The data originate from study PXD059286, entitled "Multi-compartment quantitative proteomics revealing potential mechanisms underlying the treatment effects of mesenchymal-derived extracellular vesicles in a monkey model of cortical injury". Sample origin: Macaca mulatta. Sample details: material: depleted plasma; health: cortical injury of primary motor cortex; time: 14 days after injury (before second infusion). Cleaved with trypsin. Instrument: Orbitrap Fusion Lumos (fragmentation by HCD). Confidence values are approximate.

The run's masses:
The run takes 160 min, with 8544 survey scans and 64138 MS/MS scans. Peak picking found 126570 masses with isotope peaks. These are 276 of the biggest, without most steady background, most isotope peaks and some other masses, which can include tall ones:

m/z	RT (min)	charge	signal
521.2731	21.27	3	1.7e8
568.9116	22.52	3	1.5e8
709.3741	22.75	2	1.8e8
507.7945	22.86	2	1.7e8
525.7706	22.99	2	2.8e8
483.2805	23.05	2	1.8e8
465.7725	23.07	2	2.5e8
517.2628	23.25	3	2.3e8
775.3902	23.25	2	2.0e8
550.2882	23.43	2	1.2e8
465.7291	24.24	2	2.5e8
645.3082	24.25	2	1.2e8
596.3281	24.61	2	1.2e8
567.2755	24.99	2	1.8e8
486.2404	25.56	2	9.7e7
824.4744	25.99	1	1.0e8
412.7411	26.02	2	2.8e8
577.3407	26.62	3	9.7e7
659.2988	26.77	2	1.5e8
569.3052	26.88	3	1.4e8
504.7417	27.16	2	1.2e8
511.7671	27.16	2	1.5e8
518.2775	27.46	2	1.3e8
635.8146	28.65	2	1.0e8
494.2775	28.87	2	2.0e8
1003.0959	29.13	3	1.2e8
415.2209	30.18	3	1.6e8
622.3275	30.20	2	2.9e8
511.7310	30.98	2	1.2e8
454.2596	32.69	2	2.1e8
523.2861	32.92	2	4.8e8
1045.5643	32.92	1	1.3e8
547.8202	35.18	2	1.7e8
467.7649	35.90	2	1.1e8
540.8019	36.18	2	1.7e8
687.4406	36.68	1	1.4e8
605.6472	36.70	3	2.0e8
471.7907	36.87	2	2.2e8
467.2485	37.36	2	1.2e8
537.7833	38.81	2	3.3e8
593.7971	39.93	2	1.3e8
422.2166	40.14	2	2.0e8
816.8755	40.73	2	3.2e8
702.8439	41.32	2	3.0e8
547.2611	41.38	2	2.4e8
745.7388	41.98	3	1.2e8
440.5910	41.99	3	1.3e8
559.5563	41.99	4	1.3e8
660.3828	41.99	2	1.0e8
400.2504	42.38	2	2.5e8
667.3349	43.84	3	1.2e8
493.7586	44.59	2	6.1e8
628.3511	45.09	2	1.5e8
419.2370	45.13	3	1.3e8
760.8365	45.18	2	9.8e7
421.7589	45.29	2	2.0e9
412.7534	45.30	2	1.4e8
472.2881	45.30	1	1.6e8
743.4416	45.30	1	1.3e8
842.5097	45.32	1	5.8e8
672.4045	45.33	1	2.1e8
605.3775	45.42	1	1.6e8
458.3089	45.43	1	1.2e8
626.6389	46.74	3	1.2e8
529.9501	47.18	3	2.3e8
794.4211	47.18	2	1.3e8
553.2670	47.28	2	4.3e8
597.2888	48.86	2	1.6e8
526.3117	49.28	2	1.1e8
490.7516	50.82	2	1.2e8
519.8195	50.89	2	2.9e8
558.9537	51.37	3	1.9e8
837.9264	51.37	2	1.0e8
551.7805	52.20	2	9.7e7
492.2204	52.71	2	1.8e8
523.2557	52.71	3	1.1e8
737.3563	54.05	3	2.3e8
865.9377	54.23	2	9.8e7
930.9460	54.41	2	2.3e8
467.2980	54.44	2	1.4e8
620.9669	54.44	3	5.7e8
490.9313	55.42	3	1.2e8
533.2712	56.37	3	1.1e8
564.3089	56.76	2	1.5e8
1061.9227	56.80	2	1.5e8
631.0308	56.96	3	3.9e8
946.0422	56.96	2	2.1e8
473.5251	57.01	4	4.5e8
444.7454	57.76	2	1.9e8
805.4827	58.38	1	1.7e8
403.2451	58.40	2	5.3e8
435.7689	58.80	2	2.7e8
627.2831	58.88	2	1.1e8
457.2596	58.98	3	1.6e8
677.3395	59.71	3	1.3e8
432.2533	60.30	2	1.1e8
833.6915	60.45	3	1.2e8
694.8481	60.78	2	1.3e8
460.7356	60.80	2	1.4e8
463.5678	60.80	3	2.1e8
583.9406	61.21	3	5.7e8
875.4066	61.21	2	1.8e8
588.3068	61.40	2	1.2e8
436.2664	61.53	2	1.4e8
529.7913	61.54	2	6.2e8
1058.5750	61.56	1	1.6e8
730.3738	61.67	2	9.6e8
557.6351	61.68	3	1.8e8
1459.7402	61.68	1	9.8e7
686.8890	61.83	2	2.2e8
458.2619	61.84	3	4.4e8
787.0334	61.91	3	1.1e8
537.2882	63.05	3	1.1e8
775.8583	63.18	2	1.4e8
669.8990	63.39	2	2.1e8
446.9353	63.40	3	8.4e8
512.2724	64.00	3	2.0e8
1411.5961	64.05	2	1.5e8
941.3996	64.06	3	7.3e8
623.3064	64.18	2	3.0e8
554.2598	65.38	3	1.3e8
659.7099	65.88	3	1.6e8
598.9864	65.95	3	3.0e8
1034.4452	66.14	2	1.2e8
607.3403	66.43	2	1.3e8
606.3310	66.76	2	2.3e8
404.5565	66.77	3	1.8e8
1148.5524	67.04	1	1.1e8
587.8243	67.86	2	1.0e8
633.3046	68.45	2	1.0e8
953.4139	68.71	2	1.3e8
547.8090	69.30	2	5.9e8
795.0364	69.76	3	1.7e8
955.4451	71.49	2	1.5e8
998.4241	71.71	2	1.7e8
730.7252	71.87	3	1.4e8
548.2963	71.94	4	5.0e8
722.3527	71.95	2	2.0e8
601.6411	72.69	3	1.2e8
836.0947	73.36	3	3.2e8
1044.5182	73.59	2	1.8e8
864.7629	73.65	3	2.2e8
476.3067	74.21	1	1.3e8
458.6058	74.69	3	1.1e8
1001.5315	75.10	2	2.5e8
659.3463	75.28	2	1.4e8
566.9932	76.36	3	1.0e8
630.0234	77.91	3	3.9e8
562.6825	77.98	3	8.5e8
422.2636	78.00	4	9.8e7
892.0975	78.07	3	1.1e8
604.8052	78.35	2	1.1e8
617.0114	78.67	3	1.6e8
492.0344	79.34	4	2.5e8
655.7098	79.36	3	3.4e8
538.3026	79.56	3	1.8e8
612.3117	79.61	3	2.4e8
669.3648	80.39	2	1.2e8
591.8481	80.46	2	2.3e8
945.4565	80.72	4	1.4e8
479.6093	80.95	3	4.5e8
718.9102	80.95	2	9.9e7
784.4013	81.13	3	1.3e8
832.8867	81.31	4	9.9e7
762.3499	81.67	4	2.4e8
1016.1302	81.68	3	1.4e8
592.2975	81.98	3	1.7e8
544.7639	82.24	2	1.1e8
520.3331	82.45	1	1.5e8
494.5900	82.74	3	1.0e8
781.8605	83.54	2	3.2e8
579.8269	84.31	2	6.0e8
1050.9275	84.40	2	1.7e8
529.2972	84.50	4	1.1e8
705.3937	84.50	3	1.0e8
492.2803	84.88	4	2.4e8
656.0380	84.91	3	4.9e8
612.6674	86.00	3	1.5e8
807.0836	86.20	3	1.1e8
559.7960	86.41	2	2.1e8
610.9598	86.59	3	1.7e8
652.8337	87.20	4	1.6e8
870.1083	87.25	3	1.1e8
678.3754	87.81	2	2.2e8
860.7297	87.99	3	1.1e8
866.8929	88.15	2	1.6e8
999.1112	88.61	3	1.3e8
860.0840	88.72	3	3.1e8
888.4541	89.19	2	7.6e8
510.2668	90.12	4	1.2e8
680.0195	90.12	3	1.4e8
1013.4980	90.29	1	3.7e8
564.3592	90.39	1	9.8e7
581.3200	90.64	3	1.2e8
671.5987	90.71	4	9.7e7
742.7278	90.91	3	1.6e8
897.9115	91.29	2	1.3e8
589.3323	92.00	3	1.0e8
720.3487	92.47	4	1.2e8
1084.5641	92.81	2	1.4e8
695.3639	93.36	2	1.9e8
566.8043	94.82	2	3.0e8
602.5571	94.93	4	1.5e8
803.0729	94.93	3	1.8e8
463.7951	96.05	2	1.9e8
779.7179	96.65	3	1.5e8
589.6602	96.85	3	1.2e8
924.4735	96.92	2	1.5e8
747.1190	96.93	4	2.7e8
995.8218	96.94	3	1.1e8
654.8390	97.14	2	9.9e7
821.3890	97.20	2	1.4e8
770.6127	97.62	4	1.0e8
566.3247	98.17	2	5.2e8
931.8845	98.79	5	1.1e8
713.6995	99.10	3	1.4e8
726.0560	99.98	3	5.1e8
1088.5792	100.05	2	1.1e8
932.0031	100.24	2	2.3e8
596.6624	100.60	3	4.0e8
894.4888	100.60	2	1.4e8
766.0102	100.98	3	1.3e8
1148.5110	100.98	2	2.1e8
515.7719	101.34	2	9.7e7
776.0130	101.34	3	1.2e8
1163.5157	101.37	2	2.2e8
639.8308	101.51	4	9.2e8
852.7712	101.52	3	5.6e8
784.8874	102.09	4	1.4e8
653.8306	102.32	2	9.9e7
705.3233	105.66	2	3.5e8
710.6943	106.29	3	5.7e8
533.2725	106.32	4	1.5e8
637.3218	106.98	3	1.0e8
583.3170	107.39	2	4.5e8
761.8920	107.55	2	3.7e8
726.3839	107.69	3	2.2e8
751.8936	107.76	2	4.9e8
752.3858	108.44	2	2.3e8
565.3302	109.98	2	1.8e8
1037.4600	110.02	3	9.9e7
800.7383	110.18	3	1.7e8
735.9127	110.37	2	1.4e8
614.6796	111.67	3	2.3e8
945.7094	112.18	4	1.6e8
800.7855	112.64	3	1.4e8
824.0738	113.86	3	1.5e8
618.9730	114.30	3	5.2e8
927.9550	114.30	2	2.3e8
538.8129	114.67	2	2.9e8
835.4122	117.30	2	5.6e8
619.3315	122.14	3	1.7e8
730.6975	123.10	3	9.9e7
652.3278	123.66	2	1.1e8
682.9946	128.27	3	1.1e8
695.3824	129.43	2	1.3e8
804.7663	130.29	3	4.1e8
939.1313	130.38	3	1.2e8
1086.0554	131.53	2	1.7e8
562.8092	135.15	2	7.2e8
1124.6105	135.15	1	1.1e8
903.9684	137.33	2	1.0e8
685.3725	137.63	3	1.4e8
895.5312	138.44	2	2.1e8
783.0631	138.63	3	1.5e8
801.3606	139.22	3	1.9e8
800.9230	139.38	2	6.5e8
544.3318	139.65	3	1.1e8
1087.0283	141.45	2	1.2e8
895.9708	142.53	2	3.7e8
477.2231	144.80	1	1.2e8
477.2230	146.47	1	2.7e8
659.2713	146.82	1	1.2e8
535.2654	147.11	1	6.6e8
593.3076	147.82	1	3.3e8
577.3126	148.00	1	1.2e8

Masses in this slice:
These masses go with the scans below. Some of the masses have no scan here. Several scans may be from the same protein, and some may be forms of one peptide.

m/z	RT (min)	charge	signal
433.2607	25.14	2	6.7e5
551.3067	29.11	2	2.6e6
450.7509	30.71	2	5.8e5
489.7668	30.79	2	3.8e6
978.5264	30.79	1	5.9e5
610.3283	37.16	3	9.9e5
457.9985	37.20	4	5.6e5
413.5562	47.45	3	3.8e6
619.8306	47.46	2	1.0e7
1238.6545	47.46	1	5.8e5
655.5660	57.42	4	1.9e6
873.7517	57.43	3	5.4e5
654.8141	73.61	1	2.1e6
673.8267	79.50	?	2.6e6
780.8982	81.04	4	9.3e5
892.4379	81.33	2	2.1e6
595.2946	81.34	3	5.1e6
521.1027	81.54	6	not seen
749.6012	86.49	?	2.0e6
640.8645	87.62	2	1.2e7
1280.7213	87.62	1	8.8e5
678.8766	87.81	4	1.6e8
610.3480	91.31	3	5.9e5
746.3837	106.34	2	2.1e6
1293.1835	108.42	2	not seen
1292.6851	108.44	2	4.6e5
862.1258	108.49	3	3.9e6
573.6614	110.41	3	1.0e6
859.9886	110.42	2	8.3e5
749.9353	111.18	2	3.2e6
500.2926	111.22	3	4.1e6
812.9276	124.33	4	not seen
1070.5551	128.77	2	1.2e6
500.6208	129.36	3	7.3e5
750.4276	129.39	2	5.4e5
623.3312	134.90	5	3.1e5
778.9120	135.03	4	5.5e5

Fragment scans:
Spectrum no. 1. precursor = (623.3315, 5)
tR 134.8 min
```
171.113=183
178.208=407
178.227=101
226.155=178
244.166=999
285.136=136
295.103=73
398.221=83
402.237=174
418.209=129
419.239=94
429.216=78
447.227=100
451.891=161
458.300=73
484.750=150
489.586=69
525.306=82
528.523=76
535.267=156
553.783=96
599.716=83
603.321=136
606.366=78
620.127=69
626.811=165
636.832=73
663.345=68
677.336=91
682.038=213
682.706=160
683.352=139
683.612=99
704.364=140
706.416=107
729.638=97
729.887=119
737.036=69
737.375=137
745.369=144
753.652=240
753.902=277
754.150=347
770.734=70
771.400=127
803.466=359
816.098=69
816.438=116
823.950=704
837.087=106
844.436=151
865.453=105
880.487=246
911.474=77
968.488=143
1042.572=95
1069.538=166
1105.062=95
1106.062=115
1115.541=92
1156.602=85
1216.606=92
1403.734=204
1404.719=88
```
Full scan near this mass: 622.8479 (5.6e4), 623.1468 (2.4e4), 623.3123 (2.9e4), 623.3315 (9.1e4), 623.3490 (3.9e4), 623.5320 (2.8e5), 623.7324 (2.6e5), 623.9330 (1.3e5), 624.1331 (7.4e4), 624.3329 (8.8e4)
Candidate sequences:
  TPALHFTSVDFHLPSREFQVPTFTIPK, 0.90
From: Apolipoprotein B-100 (APOB, F7CEU1)
Marked peaks: 244.166 is y2, 823.950 is y14++, 803.466 is y7, 880.487 is y15++, 682.038 is y17+++, 171.113 is a2, 226.155 is y2-H2O, 402.237 is y7++, 1069.538 is b10, 451.891 is b12+++, 535.267 is b10++, 968.488 is b17++, 285.136 is internal-HF, 816.438 is y21+++ isotope, 1106.062 is b19++, 706.416 is y6, 447.227 is internal-PTFT, 419.239 is internal-PALH, 1216.606 is b11, 677.336 is b12++, 398.221 is internal-LHF, 458.300 is y4, 770.734 is b20+++, 816.098 is y21+++, 489.586 is b13+++

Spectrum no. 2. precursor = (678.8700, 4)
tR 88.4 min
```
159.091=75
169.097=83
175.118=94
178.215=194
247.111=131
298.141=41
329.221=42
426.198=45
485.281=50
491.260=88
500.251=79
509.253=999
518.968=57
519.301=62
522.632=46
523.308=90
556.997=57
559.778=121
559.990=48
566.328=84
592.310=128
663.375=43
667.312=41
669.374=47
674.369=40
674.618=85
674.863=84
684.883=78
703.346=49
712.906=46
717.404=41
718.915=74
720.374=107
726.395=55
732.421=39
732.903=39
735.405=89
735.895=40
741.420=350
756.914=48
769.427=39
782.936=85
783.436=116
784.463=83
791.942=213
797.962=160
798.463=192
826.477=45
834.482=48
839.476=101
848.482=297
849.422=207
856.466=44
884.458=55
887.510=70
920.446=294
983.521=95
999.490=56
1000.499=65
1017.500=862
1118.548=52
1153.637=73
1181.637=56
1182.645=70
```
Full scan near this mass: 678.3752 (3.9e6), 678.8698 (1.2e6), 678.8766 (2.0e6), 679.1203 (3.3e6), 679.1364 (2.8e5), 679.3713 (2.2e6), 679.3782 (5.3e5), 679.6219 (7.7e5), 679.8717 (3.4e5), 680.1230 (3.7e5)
Candidate sequences:
  KSISTSLEHKVSALLTPAEQTGTWK, 0.99
From: Apolipoprotein B-100 (APOB, F7CEU1)
Marked peaks: 509.253 is y9++, 1017.500 is y9, 741.420 is b14++, 848.482 is b16++, 920.446 is y8, 798.463 is b15++ isotope, 797.962 is b15++, 592.310 is y5, 559.778 is y10++, 720.374 is y6, 839.476 is b16-H2O++, 983.521 is b9, 491.260 is y4, 674.618 is p-NH3++++, 674.863 is p-NH3++++ isotope, 169.097 is internal-PA, 500.251 is y9-H2O++, 684.883 is b13++, 159.091 is Imm-W, 1000.499 is y9-H2O isotope, 999.490 is y9-H2O, 1181.637 is b23-H2O++, 1118.548 is y10, 703.346 is y6-NH3, 426.198 is internal-PAEQ, 856.466 is y16-H2O++, 329.221 is b3, 298.141 is internal-PAE, 674.369 is p-H2O++++, 732.421 is b14-H2O++, 732.903 is b14-NH3++

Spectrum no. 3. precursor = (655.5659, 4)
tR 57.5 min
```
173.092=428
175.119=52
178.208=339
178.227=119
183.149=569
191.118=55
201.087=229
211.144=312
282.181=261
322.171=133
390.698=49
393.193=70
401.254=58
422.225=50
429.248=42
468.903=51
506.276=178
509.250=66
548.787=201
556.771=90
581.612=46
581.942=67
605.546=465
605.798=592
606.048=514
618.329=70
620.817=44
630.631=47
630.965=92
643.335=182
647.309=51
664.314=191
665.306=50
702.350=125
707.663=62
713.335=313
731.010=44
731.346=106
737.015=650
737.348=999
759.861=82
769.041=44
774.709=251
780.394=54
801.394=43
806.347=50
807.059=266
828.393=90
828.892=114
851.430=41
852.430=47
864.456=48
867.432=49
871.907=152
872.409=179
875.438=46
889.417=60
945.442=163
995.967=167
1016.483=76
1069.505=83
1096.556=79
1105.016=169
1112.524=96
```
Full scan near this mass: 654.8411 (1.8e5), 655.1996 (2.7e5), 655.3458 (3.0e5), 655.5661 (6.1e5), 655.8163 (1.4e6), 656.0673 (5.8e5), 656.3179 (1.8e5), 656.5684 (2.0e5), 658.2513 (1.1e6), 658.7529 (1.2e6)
Candidate sequences:
  AEPLAFTFSHDYKGSTSHHLMSR, 0.99
From: Apolipoprotein B-100 (APOB, F7CEU1)
Marked peaks: 737.348 is y19+++ isotope, 737.015 is y19+++, 605.798 is y21++++ isotope, 183.149 is internal-PL-CO, 606.048 is y21++++ 2nd isotope, 605.546 is y21++++, 173.092 is a2, 713.335 is y18+++, 211.144 is internal-PL, 807.059 is y21+++, 282.181 is internal-PLA, 774.709 is y20+++, 201.087 is b2, 664.314 is y17+++, 643.335 is y5, 872.409 is y15++ isotope, 506.276 is y4, 1105.016 is y19++, 995.967 is y17++, 945.442 is y16++, 871.907 is y15++, 322.171 is y5++, 702.350 is y12++, 828.892 is y14++ isotope, 1112.524 is y10, 630.965 is y16+++ isotope, 556.771 is y10++, 828.393 is y14++, 1069.505 is y18++, 759.861 is y13++, 393.193 is y3, 581.942 is y15+++ isotope, 780.394 is y6, 175.119 is y1, 390.698 is y6++, 867.432 is y7, 630.631 is y16+++, 581.612 is y15+++, 620.817 is y11++, 429.248 is internal-PLAF

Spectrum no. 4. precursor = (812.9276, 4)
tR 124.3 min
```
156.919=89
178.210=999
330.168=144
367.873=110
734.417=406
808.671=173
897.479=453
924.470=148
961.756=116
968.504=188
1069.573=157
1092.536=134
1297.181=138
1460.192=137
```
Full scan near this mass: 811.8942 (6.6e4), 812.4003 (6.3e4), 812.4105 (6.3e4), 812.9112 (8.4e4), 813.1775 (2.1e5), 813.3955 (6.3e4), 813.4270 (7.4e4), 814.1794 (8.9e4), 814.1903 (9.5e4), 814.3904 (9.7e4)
Candidate sequences:
  SEIIAHWSPAKLLLQMDSSATAYGSTVSKR picked at isotope +1, 0.60
From: Apolipoprotein B-100 (APOB, F7CEU1), if the peptide is right
Marked peaks: 897.479 is y8, 734.417 is y7, 968.504 is y9, 1069.573 is y10, 924.470 is b8, 330.168 is b3, 1092.536 is b10

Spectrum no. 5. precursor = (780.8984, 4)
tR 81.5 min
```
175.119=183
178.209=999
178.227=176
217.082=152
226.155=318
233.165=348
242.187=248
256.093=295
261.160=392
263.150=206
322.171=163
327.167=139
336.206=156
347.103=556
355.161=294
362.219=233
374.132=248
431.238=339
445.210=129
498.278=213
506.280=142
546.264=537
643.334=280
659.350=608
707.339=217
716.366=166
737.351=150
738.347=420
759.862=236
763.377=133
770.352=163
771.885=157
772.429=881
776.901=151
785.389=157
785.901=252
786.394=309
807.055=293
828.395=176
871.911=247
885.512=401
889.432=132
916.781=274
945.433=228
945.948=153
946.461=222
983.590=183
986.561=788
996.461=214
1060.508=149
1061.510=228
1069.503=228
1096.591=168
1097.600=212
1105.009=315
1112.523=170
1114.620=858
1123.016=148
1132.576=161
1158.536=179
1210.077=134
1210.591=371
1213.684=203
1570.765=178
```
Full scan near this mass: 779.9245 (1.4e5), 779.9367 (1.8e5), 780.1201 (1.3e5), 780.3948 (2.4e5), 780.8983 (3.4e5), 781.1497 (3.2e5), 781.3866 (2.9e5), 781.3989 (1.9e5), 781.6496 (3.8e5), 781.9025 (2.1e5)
Compared with scan 3, this peptide measures about 501.33 Da heavier. The peaks in common include scan 3's y10, y13++, y14++, y15++, y16++, y18++, y19++ and y21+++.
Candidate sequences:
  FLLKAEPLAFTFSHDYKGSTSHHLMSR, 0.90
From: Apolipoprotein B-100 (APOB, F7CEU1)
Marked peaks: 261.160 is b2, 233.165 is a2, 1105.009 is y19++, 807.055 is y21+++, 643.334 is y5, 871.911 is y15++, 759.862 is y13++, 945.433 is y16++, 1069.503 is y18++, 1213.684 is b11-H2O, 175.119 is y1, 983.590 is b9, 828.395 is y14++, 1112.523 is y10, 322.171 is y5++, 1060.508 is y18-H2O++, 506.280 is y4, 1210.077 is y21++, 763.377 is y6-NH3

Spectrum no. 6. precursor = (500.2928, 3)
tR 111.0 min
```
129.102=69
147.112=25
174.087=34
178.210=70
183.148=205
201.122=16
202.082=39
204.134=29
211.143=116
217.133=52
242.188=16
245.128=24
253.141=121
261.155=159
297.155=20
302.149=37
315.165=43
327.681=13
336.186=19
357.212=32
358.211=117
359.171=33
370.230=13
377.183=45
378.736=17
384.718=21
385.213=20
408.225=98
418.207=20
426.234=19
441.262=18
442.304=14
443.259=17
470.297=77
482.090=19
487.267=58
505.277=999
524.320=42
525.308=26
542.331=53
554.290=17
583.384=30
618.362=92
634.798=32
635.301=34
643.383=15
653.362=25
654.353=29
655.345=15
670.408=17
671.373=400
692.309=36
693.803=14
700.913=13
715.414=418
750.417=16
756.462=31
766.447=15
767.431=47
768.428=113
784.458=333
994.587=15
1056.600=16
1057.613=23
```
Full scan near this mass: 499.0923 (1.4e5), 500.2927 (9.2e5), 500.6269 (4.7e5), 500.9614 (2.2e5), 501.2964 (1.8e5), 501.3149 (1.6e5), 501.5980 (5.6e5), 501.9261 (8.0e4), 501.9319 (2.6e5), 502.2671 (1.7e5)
Candidate sequences:
  NSLKVEIPLPFGGK, 0.99
From: Apolipoprotein B-100 (APOB, F7CEU1)
Marked peaks: 505.277 is y5, 715.414 is y7, 671.373 is b6, 784.458 is b7, 183.148 is internal-IP-CO, 261.155 is y3, 253.141 is y5++, 358.211 is y7++, 211.143 is internal-IP, 408.225 is y4, 618.362 is y6, 470.297 is internal-LKVE, 129.102 is y1-H2O, 542.331 is b5, 217.133 is internal-PF-CO, 767.431 is b7-NH3, 315.165 is b3, 524.320 is b5-H2O, 202.082 is b2, 302.149 is internal-PFG, 174.087 is a2, 359.171 is internal-PFGG, 357.212 is internal-KVE, 756.462 is a7, 204.134 is y2, 654.353 is b6-NH3, 525.308 is b5-NH3, 653.362 is b6-H2O, 147.112 is y1, 245.128 is internal-PF, 297.155 is b3-H2O, 336.186 is b6++, 426.234 is b4-NH3, 441.262 is b8++, 443.259 is b4, 242.188 is internal-LK, 201.122 is internal-SL, 1056.600 is y10, 994.587 is b9, 766.447 is b7-H2O, 327.681 is b6-NH3++

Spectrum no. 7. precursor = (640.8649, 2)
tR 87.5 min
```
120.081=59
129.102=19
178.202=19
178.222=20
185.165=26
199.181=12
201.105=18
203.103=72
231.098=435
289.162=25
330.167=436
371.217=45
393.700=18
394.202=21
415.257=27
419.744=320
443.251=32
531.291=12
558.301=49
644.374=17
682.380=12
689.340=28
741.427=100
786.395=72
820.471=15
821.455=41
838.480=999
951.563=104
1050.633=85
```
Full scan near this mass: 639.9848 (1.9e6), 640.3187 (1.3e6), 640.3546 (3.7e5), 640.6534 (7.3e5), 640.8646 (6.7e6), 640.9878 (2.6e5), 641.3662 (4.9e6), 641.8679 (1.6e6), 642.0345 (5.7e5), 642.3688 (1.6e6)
Candidate sequences:
  TEVIPPLIENR, 0.99
From: Apolipoprotein B-100 (APOB, F7CEU1)
Marked peaks: 838.480 is y7, 330.167 is b3, 231.098 is b2, 419.744 is y7++, 951.563 is y8, 741.427 is y6, 1050.633 is y9, 203.103 is a2, 371.217 is y6++, 821.455 is y7-NH3, 443.251 is b4, 415.257 is a4, 289.162 is y2, 644.374 is y5, 820.471 is y7-H2O, 531.291 is y4

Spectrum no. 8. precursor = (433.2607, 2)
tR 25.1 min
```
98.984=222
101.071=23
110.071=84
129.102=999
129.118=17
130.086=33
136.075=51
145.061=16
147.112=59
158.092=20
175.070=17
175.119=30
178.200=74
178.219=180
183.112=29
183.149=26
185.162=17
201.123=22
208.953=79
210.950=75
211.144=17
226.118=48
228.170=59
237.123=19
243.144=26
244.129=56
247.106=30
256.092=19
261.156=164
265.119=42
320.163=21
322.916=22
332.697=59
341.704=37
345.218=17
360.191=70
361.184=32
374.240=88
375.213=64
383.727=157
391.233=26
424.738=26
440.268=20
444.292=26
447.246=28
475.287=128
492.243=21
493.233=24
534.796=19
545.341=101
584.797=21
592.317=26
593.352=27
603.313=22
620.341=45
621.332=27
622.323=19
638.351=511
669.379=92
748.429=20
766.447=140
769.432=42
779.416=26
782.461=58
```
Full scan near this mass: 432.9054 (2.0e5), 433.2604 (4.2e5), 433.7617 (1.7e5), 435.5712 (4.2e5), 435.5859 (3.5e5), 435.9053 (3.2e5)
Candidate sequences:
  VKYTLNK, 0.99
From: Apolipoprotein B-100 (APOB, F7CEU1)
Marked peaks: 129.102 is y1-H2O, 638.351 is y5, 261.156 is y2, 383.727 is y6++, 766.447 is y6, 475.287 is y4, 374.240 is y3, 375.213 is y6-NH3++, 228.170 is b2, 147.112 is y1, 244.129 is y2-NH3, 136.075 is Imm-Y, 620.341 is y5-H2O, 130.086 is y1-NH3, 391.233 is b3, 243.144 is y2-H2O, 492.243 is internal-YTLN, 748.429 is y6-H2O, 211.144 is b2-NH3

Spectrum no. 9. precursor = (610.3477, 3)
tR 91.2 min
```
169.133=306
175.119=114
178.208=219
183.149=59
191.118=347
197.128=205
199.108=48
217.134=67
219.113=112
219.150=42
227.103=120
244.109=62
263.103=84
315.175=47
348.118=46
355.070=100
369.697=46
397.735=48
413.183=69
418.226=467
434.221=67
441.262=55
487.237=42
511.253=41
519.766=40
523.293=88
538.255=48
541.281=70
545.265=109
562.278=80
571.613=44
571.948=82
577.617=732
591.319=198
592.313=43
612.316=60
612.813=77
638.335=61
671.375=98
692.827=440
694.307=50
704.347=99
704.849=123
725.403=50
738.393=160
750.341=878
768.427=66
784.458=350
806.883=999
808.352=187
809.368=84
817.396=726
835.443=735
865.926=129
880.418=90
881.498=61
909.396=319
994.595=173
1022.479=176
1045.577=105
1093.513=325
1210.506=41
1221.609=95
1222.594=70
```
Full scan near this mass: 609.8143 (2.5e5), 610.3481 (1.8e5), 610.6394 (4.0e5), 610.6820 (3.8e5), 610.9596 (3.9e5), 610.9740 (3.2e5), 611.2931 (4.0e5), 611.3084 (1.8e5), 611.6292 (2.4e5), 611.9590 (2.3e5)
Compared with scan 6, this peptide measures about 330.16 Da heavier. Shared peaks include scan 6's b6, b7, b8++ and b9. Moved by the same mass, divided by the ion's charge: that scan's y3 to 591.319 (y6 here), y4 to 738.393 (y7 here), y5 to 835.443 (y8 here), y5++ to 418.226 (y8++ here), y7 to 1045.577 (y10 here).
Candidate sequences:
  NSLKVEIPLPFGGKSSR, 0.90
From: Apolipoprotein B-100 (APOB, F7CEU1)
Marked peaks: 835.443 is y8, 418.226 is y8++, 784.458 is b7, 591.319 is y6, 994.595 is b9, 738.393 is y7, 175.119 is y1, 1045.577 is y10, 671.375 is b6, 523.293 is y10++, 881.498 is b8, 441.262 is b8++, 369.697 is y7++
Probable second peptide in the scan: VPPEWKALTDMQQMR, 3+, precursor 610.64. Ions: 197.128 is b2, 434.221 is y3, 562.278 is y4, 909.396 is y7, 1022.479 is y8, 1093.513 is y9, 1221.609 is y10

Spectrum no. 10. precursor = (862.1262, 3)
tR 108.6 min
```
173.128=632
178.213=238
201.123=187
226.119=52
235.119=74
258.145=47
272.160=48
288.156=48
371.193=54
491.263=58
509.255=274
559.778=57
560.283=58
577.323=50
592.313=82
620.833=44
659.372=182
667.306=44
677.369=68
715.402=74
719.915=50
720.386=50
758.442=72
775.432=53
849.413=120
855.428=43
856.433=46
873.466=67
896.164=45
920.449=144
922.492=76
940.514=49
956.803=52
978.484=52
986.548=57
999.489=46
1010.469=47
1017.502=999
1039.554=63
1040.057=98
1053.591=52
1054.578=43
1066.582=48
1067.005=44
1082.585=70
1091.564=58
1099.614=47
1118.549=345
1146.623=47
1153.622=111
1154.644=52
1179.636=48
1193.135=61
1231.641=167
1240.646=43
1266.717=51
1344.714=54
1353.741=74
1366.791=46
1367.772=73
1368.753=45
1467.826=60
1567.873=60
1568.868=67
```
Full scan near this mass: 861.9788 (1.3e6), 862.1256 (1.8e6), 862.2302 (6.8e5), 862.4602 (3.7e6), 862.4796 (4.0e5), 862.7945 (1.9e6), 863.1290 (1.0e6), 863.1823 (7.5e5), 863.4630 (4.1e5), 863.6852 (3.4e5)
Against scan 2, the neutral mass is about 128.09 Da lighter. Recurring here: that scan's y4, y5, y8, y9, y9++, y10 and y10++. Moved by the same mass, divided by the ion's charge: that scan's b3 to 201.123 (b2 here), b9 to 855.428 (b8 here), b13++ to 620.833 (b12++ here), b14++ to 677.369 (b13++ here).
Candidate sequences:
  SISTSLEHKVSALLTPAEQTGTWK, 0.99
From: Apolipoprotein B-100 (APOB, F7CEU1)
Marked peaks: 1017.502 is y9, 173.128 is a2, 1118.549 is y10, 509.255 is y9++, 201.123 is b2, 1231.641 is y11, 920.449 is y8, 849.413 is y7, 592.313 is y5, 1353.741 is b13, 1082.585 is b10, 677.369 is b13++, 1568.868 is b15 isotope, 1567.873 is b15, 491.263 is y4, 560.283 is y10++ isotope, 559.778 is y10++, 1344.714 is y12, 371.193 is b4-H2O, 775.432 is b15-H2O++, 272.160 is internal-SAL, 288.156 is b3, 258.145 is internal-VSA, 999.489 is y9-H2O, 856.433 is b8 isotope, 620.833 is b12++, 855.428 is b8, 1240.646 is b12
Probable second peptide in the scan: KKTDELPQLVTLPHPNLHGPEILDVPSTVQK, 4+, precursor 861.73. Ions: 659.372 is y6, 715.402 is b6, 758.442 is y7, 873.466 is y8, 940.514 is b8, 986.548 is y9, 1053.591 is b9, 1366.791 is b12

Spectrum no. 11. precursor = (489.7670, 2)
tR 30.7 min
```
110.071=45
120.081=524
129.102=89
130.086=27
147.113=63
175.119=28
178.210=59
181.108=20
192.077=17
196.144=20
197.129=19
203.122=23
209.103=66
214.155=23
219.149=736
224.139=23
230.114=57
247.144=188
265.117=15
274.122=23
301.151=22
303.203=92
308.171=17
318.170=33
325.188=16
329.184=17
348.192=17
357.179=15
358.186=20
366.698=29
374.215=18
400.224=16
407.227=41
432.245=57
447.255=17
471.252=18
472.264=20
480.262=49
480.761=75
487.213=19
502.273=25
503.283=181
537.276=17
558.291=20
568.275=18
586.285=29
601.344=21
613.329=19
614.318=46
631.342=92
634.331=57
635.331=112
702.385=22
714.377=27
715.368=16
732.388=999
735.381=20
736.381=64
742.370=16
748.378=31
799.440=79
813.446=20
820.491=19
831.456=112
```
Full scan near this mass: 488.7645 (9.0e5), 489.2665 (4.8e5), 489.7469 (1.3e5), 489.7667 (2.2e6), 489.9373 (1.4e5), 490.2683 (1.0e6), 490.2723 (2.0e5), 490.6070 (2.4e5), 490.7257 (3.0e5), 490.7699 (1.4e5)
Candidate sequences:
  FVTQAEGVK, 0.99
From: Apolipoprotein B-100 (APOB, F7CEU1)
Marked peaks: 732.388 is y7, 219.149 is a2, 120.081 is Imm-F, 247.144 is b2, 503.283 is y5, 831.456 is y8, 303.203 is y3, 631.342 is y6, 129.102 is y1-H2O, 480.761 is p-H2O++, 147.113 is y1, 432.245 is y4, 230.114 is internal-TQ, 614.318 is y6-NH3, 407.227 is y8-H2O++, 366.698 is y7++, 130.086 is y1-NH3, 714.377 is y7-H2O, 301.151 is internal-TQA, 813.446 is y8-H2O, 358.186 is y7-NH3++, 613.329 is y6-H2O, 329.184 is internal-VTQ, 348.192 is b3, 715.368 is y7-NH3, 357.179 is internal-AEGV
Probable second peptide in the scan: QLTPYAQR, 2+, precursor 488.76. Ions: 175.119 is y1, 374.215 is y3, 537.276 is y4, 634.331 is y5, 735.381 is y6

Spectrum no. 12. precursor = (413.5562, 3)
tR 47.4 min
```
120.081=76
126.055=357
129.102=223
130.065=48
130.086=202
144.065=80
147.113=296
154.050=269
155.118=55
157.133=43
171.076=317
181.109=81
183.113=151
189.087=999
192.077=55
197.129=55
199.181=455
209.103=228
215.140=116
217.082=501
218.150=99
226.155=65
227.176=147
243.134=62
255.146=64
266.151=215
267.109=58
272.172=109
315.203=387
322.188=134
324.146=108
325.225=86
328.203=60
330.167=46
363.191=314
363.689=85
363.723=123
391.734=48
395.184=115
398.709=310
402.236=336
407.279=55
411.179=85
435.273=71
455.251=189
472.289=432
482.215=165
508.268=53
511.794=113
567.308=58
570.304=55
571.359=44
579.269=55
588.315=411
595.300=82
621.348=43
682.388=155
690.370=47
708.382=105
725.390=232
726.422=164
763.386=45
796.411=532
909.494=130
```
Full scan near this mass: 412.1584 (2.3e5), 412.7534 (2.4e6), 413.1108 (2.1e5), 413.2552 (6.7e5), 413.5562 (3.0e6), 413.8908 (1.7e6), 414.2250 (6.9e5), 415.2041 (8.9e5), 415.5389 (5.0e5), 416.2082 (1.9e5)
Candidate sequences:
  SEIIAHWSPAK, 0.99
From: Apolipoprotein B-100 (APOB, F7CEU1)
Marked peaks: 189.087 is a2, 796.411 is y7, 217.082 is b2, 199.181 is internal-II-CO, 588.315 is y5, 315.203 is y3, 402.236 is y4, 363.191 is y6++, 398.709 is y7++, 147.113 is y1, 209.103 is internal-AH, 129.102 is y1-H2O, 130.086 is y1-NH3, 455.251 is y8++, 482.215 is internal-AHWS, 227.176 is internal-II, 322.188 is internal-IAH, 909.494 is y8, 215.140 is internal-EI-CO, 395.184 is internal-AHW, 511.794 is y9++, 324.146 is internal-HW, 218.150 is y2, 411.179 is internal-HWS, 181.109 is internal-AH-CO, 435.273 is internal-IIAH, 243.134 is internal-EI, 567.308 is y10-H2O++, 570.304 is y5-H2O, 508.268 is internal-IAHW, 330.167 is b3

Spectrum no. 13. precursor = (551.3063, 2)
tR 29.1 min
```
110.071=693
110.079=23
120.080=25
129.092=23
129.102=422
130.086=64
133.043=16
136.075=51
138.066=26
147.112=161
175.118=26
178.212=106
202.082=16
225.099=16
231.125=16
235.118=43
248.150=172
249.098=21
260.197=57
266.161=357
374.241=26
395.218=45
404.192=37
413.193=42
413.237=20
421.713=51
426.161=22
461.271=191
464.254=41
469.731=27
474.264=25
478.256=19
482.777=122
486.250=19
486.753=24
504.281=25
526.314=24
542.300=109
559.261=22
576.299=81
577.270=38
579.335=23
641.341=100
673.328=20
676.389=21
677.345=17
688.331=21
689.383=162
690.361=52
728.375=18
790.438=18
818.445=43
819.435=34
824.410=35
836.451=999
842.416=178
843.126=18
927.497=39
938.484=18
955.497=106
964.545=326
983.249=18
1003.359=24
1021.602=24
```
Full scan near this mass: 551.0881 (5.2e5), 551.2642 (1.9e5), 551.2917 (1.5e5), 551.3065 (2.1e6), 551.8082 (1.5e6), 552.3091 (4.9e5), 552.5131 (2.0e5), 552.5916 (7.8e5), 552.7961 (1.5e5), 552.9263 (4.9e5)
Candidate sequences:
  HKFLDSNIK, 0.99
From: Apolipoprotein B-100 (APOB, F7CEU1)
Marked peaks: 836.451 is y7, 110.071 is Imm-H, 129.102 is y1-H2O, 266.161 is b2, 964.545 is y8, 461.271 is y4, 842.416 is b7, 248.150 is b2-H2O, 689.383 is y6, 147.112 is y1, 482.777 is y8++, 542.300 is p-H2O++, 955.497 is b8, 641.341 is b5, 576.299 is y5, 130.086 is y1-NH3, 260.197 is y2, 421.713 is b7++, 395.218 is b3-H2O, 818.445 is y7-H2O, 413.193 is b7-NH3++, 824.410 is b7-H2O, 374.241 is y3, 474.264 is y8-NH3++, 120.080 is Imm-F, 504.281 is internal-KFLD, 526.314 is b4, 478.256 is b8++, 728.375 is b6, 202.082 is internal-SN

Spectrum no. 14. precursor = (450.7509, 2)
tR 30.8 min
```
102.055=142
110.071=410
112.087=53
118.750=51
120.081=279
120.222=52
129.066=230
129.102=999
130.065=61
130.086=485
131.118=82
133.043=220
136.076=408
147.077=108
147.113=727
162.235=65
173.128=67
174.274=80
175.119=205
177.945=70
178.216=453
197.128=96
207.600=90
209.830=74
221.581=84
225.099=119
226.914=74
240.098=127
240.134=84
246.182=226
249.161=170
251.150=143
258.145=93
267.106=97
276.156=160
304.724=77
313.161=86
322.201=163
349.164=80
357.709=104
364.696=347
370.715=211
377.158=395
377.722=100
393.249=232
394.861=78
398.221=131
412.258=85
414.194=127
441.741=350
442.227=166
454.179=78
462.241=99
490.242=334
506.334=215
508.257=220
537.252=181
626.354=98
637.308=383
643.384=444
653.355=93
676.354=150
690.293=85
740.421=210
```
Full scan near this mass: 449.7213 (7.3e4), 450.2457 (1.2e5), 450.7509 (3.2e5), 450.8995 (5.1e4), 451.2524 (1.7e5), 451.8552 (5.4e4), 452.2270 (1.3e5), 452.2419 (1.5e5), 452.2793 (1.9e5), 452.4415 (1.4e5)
Candidate sequences:
  EQHLFVK, 0.98
From: Apolipoprotein B-100 (APOB, F7CEU1)
Marked peaks: 129.102 is y1-H2O, 147.113 is y1, 130.086 is y1-NH3, 110.071 is Imm-H, 377.158 is b3-H2O, 637.308 is b5-H2O, 441.741 is p-H2O++, 490.242 is b4-H2O, 120.081 is Imm-F, 393.249 is y3, 246.182 is y2, 508.257 is b4, 506.334 is y4, 322.201 is y5++, 251.150 is internal-HL, 102.055 is a1, 398.221 is internal-HLF, 240.098 is b2-H2O

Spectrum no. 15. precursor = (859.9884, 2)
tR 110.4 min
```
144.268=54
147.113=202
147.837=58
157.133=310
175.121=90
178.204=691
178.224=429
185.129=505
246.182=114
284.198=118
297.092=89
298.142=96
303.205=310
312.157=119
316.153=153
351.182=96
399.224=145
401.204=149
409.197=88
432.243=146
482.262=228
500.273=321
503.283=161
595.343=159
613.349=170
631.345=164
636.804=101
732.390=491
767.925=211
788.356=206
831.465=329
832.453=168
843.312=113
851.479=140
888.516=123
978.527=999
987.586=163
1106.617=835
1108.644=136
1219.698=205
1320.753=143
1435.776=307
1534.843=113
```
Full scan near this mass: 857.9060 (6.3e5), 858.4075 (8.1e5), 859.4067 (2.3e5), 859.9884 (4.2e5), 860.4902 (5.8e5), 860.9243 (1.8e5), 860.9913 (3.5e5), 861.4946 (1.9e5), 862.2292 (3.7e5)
Relative to scan 11, the neutral mass is about 740.44 Da heavier. Shared peaks include that scan's y1, y3, y4, y5, y6, y7 and y8. Moved by the same mass: that scan's b2 to 987.586 (b9 here).
Candidate sequences:
  ALVDTLKFVTQAEGVK, 0.99
From: Apolipoprotein B-100 (APOB, F7CEU1)
Marked peaks: 978.527 is y9, 1106.617 is y10, 185.129 is b2, 732.390 is y7, 831.465 is y8, 500.273 is b5, 157.133 is a2, 303.205 is y3, 1435.776 is y13, 482.262 is b5-H2O, 767.925 is y14++, 1219.698 is y11, 147.113 is y1, 613.349 is b6, 631.345 is y6, 987.586 is b9, 503.283 is y5, 595.343 is b6-H2O, 316.153 is internal-VDT, 432.243 is y4, 399.224 is b4, 1320.753 is y12, 851.479 is p-NH3++, 888.516 is b8, 284.198 is b3, 246.182 is y2, 1534.843 is y14, 298.142 is internal-VDT-H2O

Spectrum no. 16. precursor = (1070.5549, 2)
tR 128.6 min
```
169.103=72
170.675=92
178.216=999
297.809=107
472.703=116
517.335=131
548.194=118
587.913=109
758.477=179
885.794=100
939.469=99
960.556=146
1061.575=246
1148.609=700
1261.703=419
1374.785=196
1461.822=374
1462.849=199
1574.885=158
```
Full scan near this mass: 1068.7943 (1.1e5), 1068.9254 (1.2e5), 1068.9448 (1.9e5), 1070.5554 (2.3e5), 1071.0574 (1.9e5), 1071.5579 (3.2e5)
Candidate sequences:
  YEDGTLSLISTSDLQSGIIK, 0.90
From: Apolipoprotein B-100 (APOB, F7CEU1)
Marked peaks: 1148.609 is y11, 1261.703 is y12, 1461.822 is y14, 1061.575 is y10, 1374.785 is y13, 758.477 is y7, 1574.885 is y15, 517.335 is y5, 548.194 is b5-H2O

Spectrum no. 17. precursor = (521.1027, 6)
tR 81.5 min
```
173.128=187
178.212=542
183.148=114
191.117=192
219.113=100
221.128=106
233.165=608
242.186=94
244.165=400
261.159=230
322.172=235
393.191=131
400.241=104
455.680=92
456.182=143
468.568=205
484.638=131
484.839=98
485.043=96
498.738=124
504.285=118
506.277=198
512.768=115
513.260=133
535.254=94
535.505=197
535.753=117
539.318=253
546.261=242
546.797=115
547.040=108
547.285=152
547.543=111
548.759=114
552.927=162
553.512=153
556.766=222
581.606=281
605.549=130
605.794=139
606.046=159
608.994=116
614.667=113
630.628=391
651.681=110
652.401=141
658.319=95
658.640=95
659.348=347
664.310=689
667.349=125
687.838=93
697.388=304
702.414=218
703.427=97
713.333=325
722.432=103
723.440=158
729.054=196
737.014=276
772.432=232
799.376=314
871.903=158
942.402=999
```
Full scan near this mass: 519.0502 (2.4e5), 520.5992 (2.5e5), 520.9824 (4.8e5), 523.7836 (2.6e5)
Candidate sequences:
  FLLKAEPLAFTFSHDYKGSTSHHLMSR picked at isotope +1, 0.99
From: Apolipoprotein B-100 (APOB, F7CEU1)
Marked peaks: 664.310 is y17+++, 233.165 is a2, 630.628 is y16+++, 713.333 is y18+++, 581.606 is y15+++, 737.014 is y19+++, 322.172 is y5++, 261.159 is b2, 556.766 is y10++, 702.414 is b6, 468.568 is y12+++, 506.277 is y4, 871.903 is y15++, 393.191 is y3, 400.241 is b7++

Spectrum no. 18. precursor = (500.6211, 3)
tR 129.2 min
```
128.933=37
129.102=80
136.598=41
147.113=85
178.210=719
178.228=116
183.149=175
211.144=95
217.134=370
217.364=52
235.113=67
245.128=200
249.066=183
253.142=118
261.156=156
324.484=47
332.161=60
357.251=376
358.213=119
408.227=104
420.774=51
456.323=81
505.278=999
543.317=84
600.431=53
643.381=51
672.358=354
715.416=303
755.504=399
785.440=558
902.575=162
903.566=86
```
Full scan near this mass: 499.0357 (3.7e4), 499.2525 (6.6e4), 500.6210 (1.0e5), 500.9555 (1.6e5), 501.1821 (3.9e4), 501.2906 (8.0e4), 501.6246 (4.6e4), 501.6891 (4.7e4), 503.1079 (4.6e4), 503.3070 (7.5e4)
Compared with scan 6, the neutral mass is about 0.98 Da heavier. The peaks in common include that scan's y1, y3, y4, y5, y5++, y7 and y7++. Shifted by that mass: scan 6's b5 to 543.317, b6 to 672.358, b7 to 785.440.
Candidate sequences:
  N[+0.9840]SLKVEIPLPFGGK, 0.95
From: Apolipoprotein B-100 (APOB, F7CEU1)
Marked peaks: 505.278 is y5, 785.440 is b7, 217.134 is internal-PF-CO, 672.358 is b6, 715.416 is y7, 245.128 is internal-PF, 183.149 is internal-IP-CO, 261.156 is y3, 358.213 is y7++, 253.142 is y5++, 408.227 is y4, 211.144 is internal-IP, 147.113 is y1, 543.317 is b5, 129.102 is y1-H2O

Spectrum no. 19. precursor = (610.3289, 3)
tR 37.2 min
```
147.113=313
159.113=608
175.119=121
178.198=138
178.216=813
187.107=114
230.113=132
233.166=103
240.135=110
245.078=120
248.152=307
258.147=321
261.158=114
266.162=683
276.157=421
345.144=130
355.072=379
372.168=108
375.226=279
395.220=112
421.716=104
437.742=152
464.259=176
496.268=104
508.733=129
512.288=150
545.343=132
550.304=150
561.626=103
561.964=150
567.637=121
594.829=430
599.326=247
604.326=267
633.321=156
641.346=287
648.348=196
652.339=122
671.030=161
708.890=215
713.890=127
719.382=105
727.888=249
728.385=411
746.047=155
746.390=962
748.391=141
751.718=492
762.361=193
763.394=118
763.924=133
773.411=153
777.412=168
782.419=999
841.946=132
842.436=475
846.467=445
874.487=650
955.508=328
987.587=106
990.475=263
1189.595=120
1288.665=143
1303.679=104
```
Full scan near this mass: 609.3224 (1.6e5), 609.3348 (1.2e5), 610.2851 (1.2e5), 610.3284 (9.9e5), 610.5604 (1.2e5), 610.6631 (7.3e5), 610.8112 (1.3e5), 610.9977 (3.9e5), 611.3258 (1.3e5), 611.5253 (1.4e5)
Relative to scan 13, this peptide measures about 727.37 Da heavier. The peaks in common include scan 13's b2, b5, b6, b7++, b8 and y1. Shifted by that mass, divided by the ion's charge: scan 13's b8++ to 841.946 (b14++ here), y5 to 1303.679 (y11 here), y8++ to 846.467 (y14++ here).
Candidate sequences:
  HKFLDSNIKFSHVEK, 0.99
From: Apolipoprotein B-100 (APOB, F7CEU1)
Marked peaks: 782.419 is y13++, 746.390 is y6, 266.162 is b2, 874.487 is y7, 842.436 is b7, 846.467 is y14++, 594.829 is y10++, 276.157 is y2, 728.385 is b6, 955.508 is b8, 258.147 is y2-H2O, 147.113 is y1, 248.152 is b2-H2O, 641.346 is b5, 375.226 is y3, 604.326 is p-H2O+++, 727.888 is b12++, 599.326 is y5, 708.890 is y12++, 777.412 is b13++, 773.411 is y13-H2O++, 437.742 is y7++, 512.288 is y4, 841.946 is b14++, 652.339 is y11++, 395.220 is b3-H2O, 372.168 is internal-FSH, 987.587 is y8, 719.382 is b12-NH3++, 1303.679 is y11, 421.716 is b7++

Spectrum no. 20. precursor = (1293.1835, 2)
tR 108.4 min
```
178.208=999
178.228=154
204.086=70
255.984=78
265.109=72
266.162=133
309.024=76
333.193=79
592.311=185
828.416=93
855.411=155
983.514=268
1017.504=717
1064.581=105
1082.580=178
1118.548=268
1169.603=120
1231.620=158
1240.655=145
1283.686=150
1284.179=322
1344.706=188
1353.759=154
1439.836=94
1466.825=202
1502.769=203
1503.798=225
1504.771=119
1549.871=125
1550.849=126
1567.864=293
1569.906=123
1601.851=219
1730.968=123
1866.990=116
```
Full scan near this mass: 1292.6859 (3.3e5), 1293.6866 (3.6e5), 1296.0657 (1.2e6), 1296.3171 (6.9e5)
Candidate sequences:
  SISTSLEHKVSALLTPAEQTGTWK picked at isotope +1, 0.90
From: Apolipoprotein B-100 (APOB, F7CEU1)
Marked peaks: 1017.504 is y9, 1284.179 is p-NH3++, 1567.864 is b15, 1118.548 is y10, 983.514 is b9, 1601.851 is y15, 1502.769 is y14, 1466.825 is b14, 1344.706 is y12, 592.311 is y5, 1082.580 is b10, 1231.620 is y11, 855.411 is b8, 1353.759 is b13, 1283.686 is p-H2O++, 1240.655 is b12, 266.162 is internal-HK, 1550.849 is b15-NH3, 1549.871 is b15-H2O, 1169.603 is b11, 1866.990 is y17, 1064.581 is b10-H2O, 333.193 is y2

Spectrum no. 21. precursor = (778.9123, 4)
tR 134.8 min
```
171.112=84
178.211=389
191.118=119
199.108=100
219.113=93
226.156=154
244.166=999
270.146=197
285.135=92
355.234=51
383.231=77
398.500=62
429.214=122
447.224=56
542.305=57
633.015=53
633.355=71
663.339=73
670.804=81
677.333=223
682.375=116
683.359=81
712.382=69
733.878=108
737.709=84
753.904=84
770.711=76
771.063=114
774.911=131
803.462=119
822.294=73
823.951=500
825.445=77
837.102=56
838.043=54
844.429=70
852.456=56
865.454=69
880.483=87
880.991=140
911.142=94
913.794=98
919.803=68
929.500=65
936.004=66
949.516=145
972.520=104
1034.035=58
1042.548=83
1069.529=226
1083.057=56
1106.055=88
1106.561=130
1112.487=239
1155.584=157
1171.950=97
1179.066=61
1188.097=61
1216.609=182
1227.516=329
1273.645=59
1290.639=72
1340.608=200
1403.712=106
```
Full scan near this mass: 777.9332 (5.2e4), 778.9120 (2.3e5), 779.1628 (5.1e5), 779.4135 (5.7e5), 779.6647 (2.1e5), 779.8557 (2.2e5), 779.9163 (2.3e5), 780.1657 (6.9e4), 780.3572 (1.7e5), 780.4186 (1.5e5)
Same neutral mass as scan 1, at another charge and at about the same time. Shared peaks include scan 1's b10, b11, b12++, b19++, y2, y7, y14++ and y15++.
Candidate sequences:
  TPALHFTSVDFHLPSREFQVPTFTIPK, 0.90
From: Apolipoprotein B-100 (APOB, F7CEU1)
Marked peaks: 244.166 is y2, 823.951 is y14++, 1069.529 is b10, 677.333 is b12++, 270.146 is b3, 1216.609 is b11, 1155.584 is b20++, 226.156 is y2-H2O, 880.991 is y15++ isotope, 1106.561 is b19++ isotope, 803.462 is y7, 733.878 is b13++, 199.108 is b2, 285.135 is internal-HF, 1106.055 is b19++, 880.483 is y15++, 737.709 is b19+++, 171.112 is a2, 383.231 is b4, 633.355 is y16+++ isotope, 447.224 is internal-PTFT, 633.015 is y16+++, 355.234 is a4

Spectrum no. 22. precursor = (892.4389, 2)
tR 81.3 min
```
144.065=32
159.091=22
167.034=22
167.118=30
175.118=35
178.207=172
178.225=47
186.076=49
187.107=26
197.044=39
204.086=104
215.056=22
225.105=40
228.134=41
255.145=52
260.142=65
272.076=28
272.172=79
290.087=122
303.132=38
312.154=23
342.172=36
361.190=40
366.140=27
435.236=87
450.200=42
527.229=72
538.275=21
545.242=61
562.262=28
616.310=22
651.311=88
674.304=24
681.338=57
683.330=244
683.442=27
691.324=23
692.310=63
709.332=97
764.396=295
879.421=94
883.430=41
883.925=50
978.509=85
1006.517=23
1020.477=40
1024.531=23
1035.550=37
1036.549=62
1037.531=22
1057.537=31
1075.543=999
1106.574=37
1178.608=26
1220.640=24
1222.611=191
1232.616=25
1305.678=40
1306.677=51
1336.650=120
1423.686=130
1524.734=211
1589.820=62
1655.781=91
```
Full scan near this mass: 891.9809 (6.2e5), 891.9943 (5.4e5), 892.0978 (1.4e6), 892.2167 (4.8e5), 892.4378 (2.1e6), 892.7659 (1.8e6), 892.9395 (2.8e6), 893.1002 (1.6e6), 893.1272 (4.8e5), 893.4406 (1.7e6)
Candidate sequences:
  KMTSNFPVDLSEYPR, 0.99
From: Apolipoprotein B-100 (APOB, F7CEU1)
Marked peaks: 1075.543 is y9, 764.396 is y6, 1524.734 is y13, 1222.611 is y10, 1423.686 is y12, 1336.650 is y11, 709.332 is b6, 879.421 is y7, 1655.781 is y14, 651.311 is y5, 435.236 is y3, 272.172 is y2, 260.142 is b2, 692.310 is b6-NH3, 545.242 is b5-NH3, 681.338 is a6, 255.145 is y2-NH3, 883.925 is p-NH3++, 450.200 is internal-TSNF, 883.430 is p-H2O++, 361.190 is b3, 1020.477 is b9, 303.132 is internal-TSN, 175.118 is y1, 1057.537 is y9-H2O, 562.262 is b5, 691.324 is b6-H2O, 312.154 is internal-PVD, 538.275 is y9++

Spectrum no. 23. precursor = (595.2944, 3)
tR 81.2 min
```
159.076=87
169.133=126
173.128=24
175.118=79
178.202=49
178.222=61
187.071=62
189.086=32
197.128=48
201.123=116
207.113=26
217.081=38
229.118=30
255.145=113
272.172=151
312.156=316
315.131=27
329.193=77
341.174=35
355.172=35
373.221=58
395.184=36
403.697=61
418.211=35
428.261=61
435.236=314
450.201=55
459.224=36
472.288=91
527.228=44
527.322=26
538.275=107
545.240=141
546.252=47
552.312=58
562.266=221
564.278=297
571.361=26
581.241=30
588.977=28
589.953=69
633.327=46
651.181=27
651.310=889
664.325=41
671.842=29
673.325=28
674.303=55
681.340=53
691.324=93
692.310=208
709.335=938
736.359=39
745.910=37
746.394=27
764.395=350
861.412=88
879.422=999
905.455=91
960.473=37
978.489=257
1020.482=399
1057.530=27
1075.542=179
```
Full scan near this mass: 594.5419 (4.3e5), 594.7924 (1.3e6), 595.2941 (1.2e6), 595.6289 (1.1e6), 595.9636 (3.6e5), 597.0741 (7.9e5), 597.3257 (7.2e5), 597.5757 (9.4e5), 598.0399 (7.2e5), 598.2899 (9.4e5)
Same neutral mass as scan 22, in a different charge state and at about the same time. Shared peaks include that scan's y1, y2, y3, y5, y6, y7, y9 and y9++.
Candidate sequences:
  KMTSNFPVDLSEYPR, 0.99
From: Apolipoprotein B-100 (APOB, F7CEU1)
Marked peaks: 879.422 is y7, 709.335 is b6, 651.310 is y5, 1020.482 is b9, 764.395 is y6, 312.156 is internal-PVD, 435.236 is y3, 564.278 is y4, 978.489 is y8, 562.266 is b5, 692.310 is b6-NH3, 1075.542 is y9, 272.172 is y2, 545.240 is b5-NH3, 169.133 is internal-PV-CO, 201.123 is internal-LS, 255.145 is y2-NH3, 538.275 is y9++, 691.324 is b6-H2O, 905.455 is b8, 861.412 is y7-H2O, 175.118 is y1, 403.697 is b7++, 450.201 is internal-TSNF, 681.340 is a6, 197.128 is internal-PV, 217.081 is internal-SE, 960.473 is y8-H2O, 395.184 is b7-NH3++, 459.224 is internal-FPVD, 355.172 is b6++, 418.211 is y3-NH3, 189.086 is internal-TS, 229.118 is internal-DL, 1057.530 is y9-H2O, 173.128 is internal-LS-CO

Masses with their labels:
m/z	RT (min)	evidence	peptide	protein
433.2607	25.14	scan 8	VKYTLNK	APOB
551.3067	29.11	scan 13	HKFLDSNIK	APOB
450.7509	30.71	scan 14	EQHLFVK	APOB
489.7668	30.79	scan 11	FVTQAEGVK	APOB
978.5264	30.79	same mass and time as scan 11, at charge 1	FVTQAEGVK	APOB
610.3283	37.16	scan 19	HKFLDSNIKFSHVEK	APOB
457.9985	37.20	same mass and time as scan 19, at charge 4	HKFLDSNIKFSHVEK	APOB
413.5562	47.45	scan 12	SEIIAHWSPAK	APOB
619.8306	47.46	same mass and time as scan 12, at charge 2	SEIIAHWSPAK	APOB
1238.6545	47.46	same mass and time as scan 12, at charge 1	SEIIAHWSPAK	APOB
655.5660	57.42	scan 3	AEPLAFTFSHDYKGSTSHHLMSR	APOB
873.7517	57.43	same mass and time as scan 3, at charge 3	AEPLAFTFSHDYKGSTSHHLMSR	APOB
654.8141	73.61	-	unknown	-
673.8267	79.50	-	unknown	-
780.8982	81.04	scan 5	FLLKAEPLAFTFSHDYKGSTSHHLMSR	APOB
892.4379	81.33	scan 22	KMTSNFPVDLSEYPR	APOB
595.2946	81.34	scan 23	KMTSNFPVDLSEYPR	APOB
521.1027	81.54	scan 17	FLLKAEPLAFTFSHDYKGSTSHHLMSR picked at isotope +1	APOB
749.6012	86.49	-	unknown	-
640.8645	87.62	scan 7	TEVIPPLIENR	APOB
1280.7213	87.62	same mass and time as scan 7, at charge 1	TEVIPPLIENR	APOB
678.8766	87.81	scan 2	KSISTSLEHKVSALLTPAEQTGTWK	APOB
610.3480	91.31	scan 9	NSLKVEIPLPFGGKSSR	APOB
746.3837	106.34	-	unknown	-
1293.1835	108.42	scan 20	SISTSLEHKVSALLTPAEQTGTWK picked at isotope +1	APOB
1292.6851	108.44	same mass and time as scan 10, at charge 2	SISTSLEHKVSALLTPAEQTGTWK	APOB
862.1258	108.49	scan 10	SISTSLEHKVSALLTPAEQTGTWK	APOB
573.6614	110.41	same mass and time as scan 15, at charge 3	ALVDTLKFVTQAEGVK	APOB
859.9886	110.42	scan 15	ALVDTLKFVTQAEGVK	APOB
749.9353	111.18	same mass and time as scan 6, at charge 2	NSLKVEIPLPFGGK	APOB
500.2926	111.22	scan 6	NSLKVEIPLPFGGK	APOB
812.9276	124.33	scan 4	SEIIAHWSPAKLLLQMDSSATAYGSTVSKR picked at isotope +1 (uncertain)	APOB, if the peptide is right
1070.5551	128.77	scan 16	YEDGTLSLISTSDLQSGIIK	APOB
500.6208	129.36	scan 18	N[+0.9840]SLKVEIPLPFGGK	APOB
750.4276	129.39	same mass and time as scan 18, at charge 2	N[+0.9840]SLKVEIPLPFGGK	APOB
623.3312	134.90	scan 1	TPALHFTSVDFHLPSREFQVPTFTIPK	APOB
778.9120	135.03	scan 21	TPALHFTSVDFHLPSREFQVPTFTIPK	APOB

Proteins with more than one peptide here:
- Scans 1, 2, 3, 5, 6, 7, 8, 9, 10, 11, 12, 13, 14, 15, 16, 17, 18, 19, 20, 21, 22 and 23: 17 peptides of Apolipoprotein B-100 (APOB, F7CEU1). These scans cover residues 946-956, 1024-1039, 1131-1141, 1184-1198, 1281-1304, 1314-1340, 1424-1438, 1472-1478, 1533-1552 and 1927-1978 of its 4555 residues. Scan 4 may belong here too.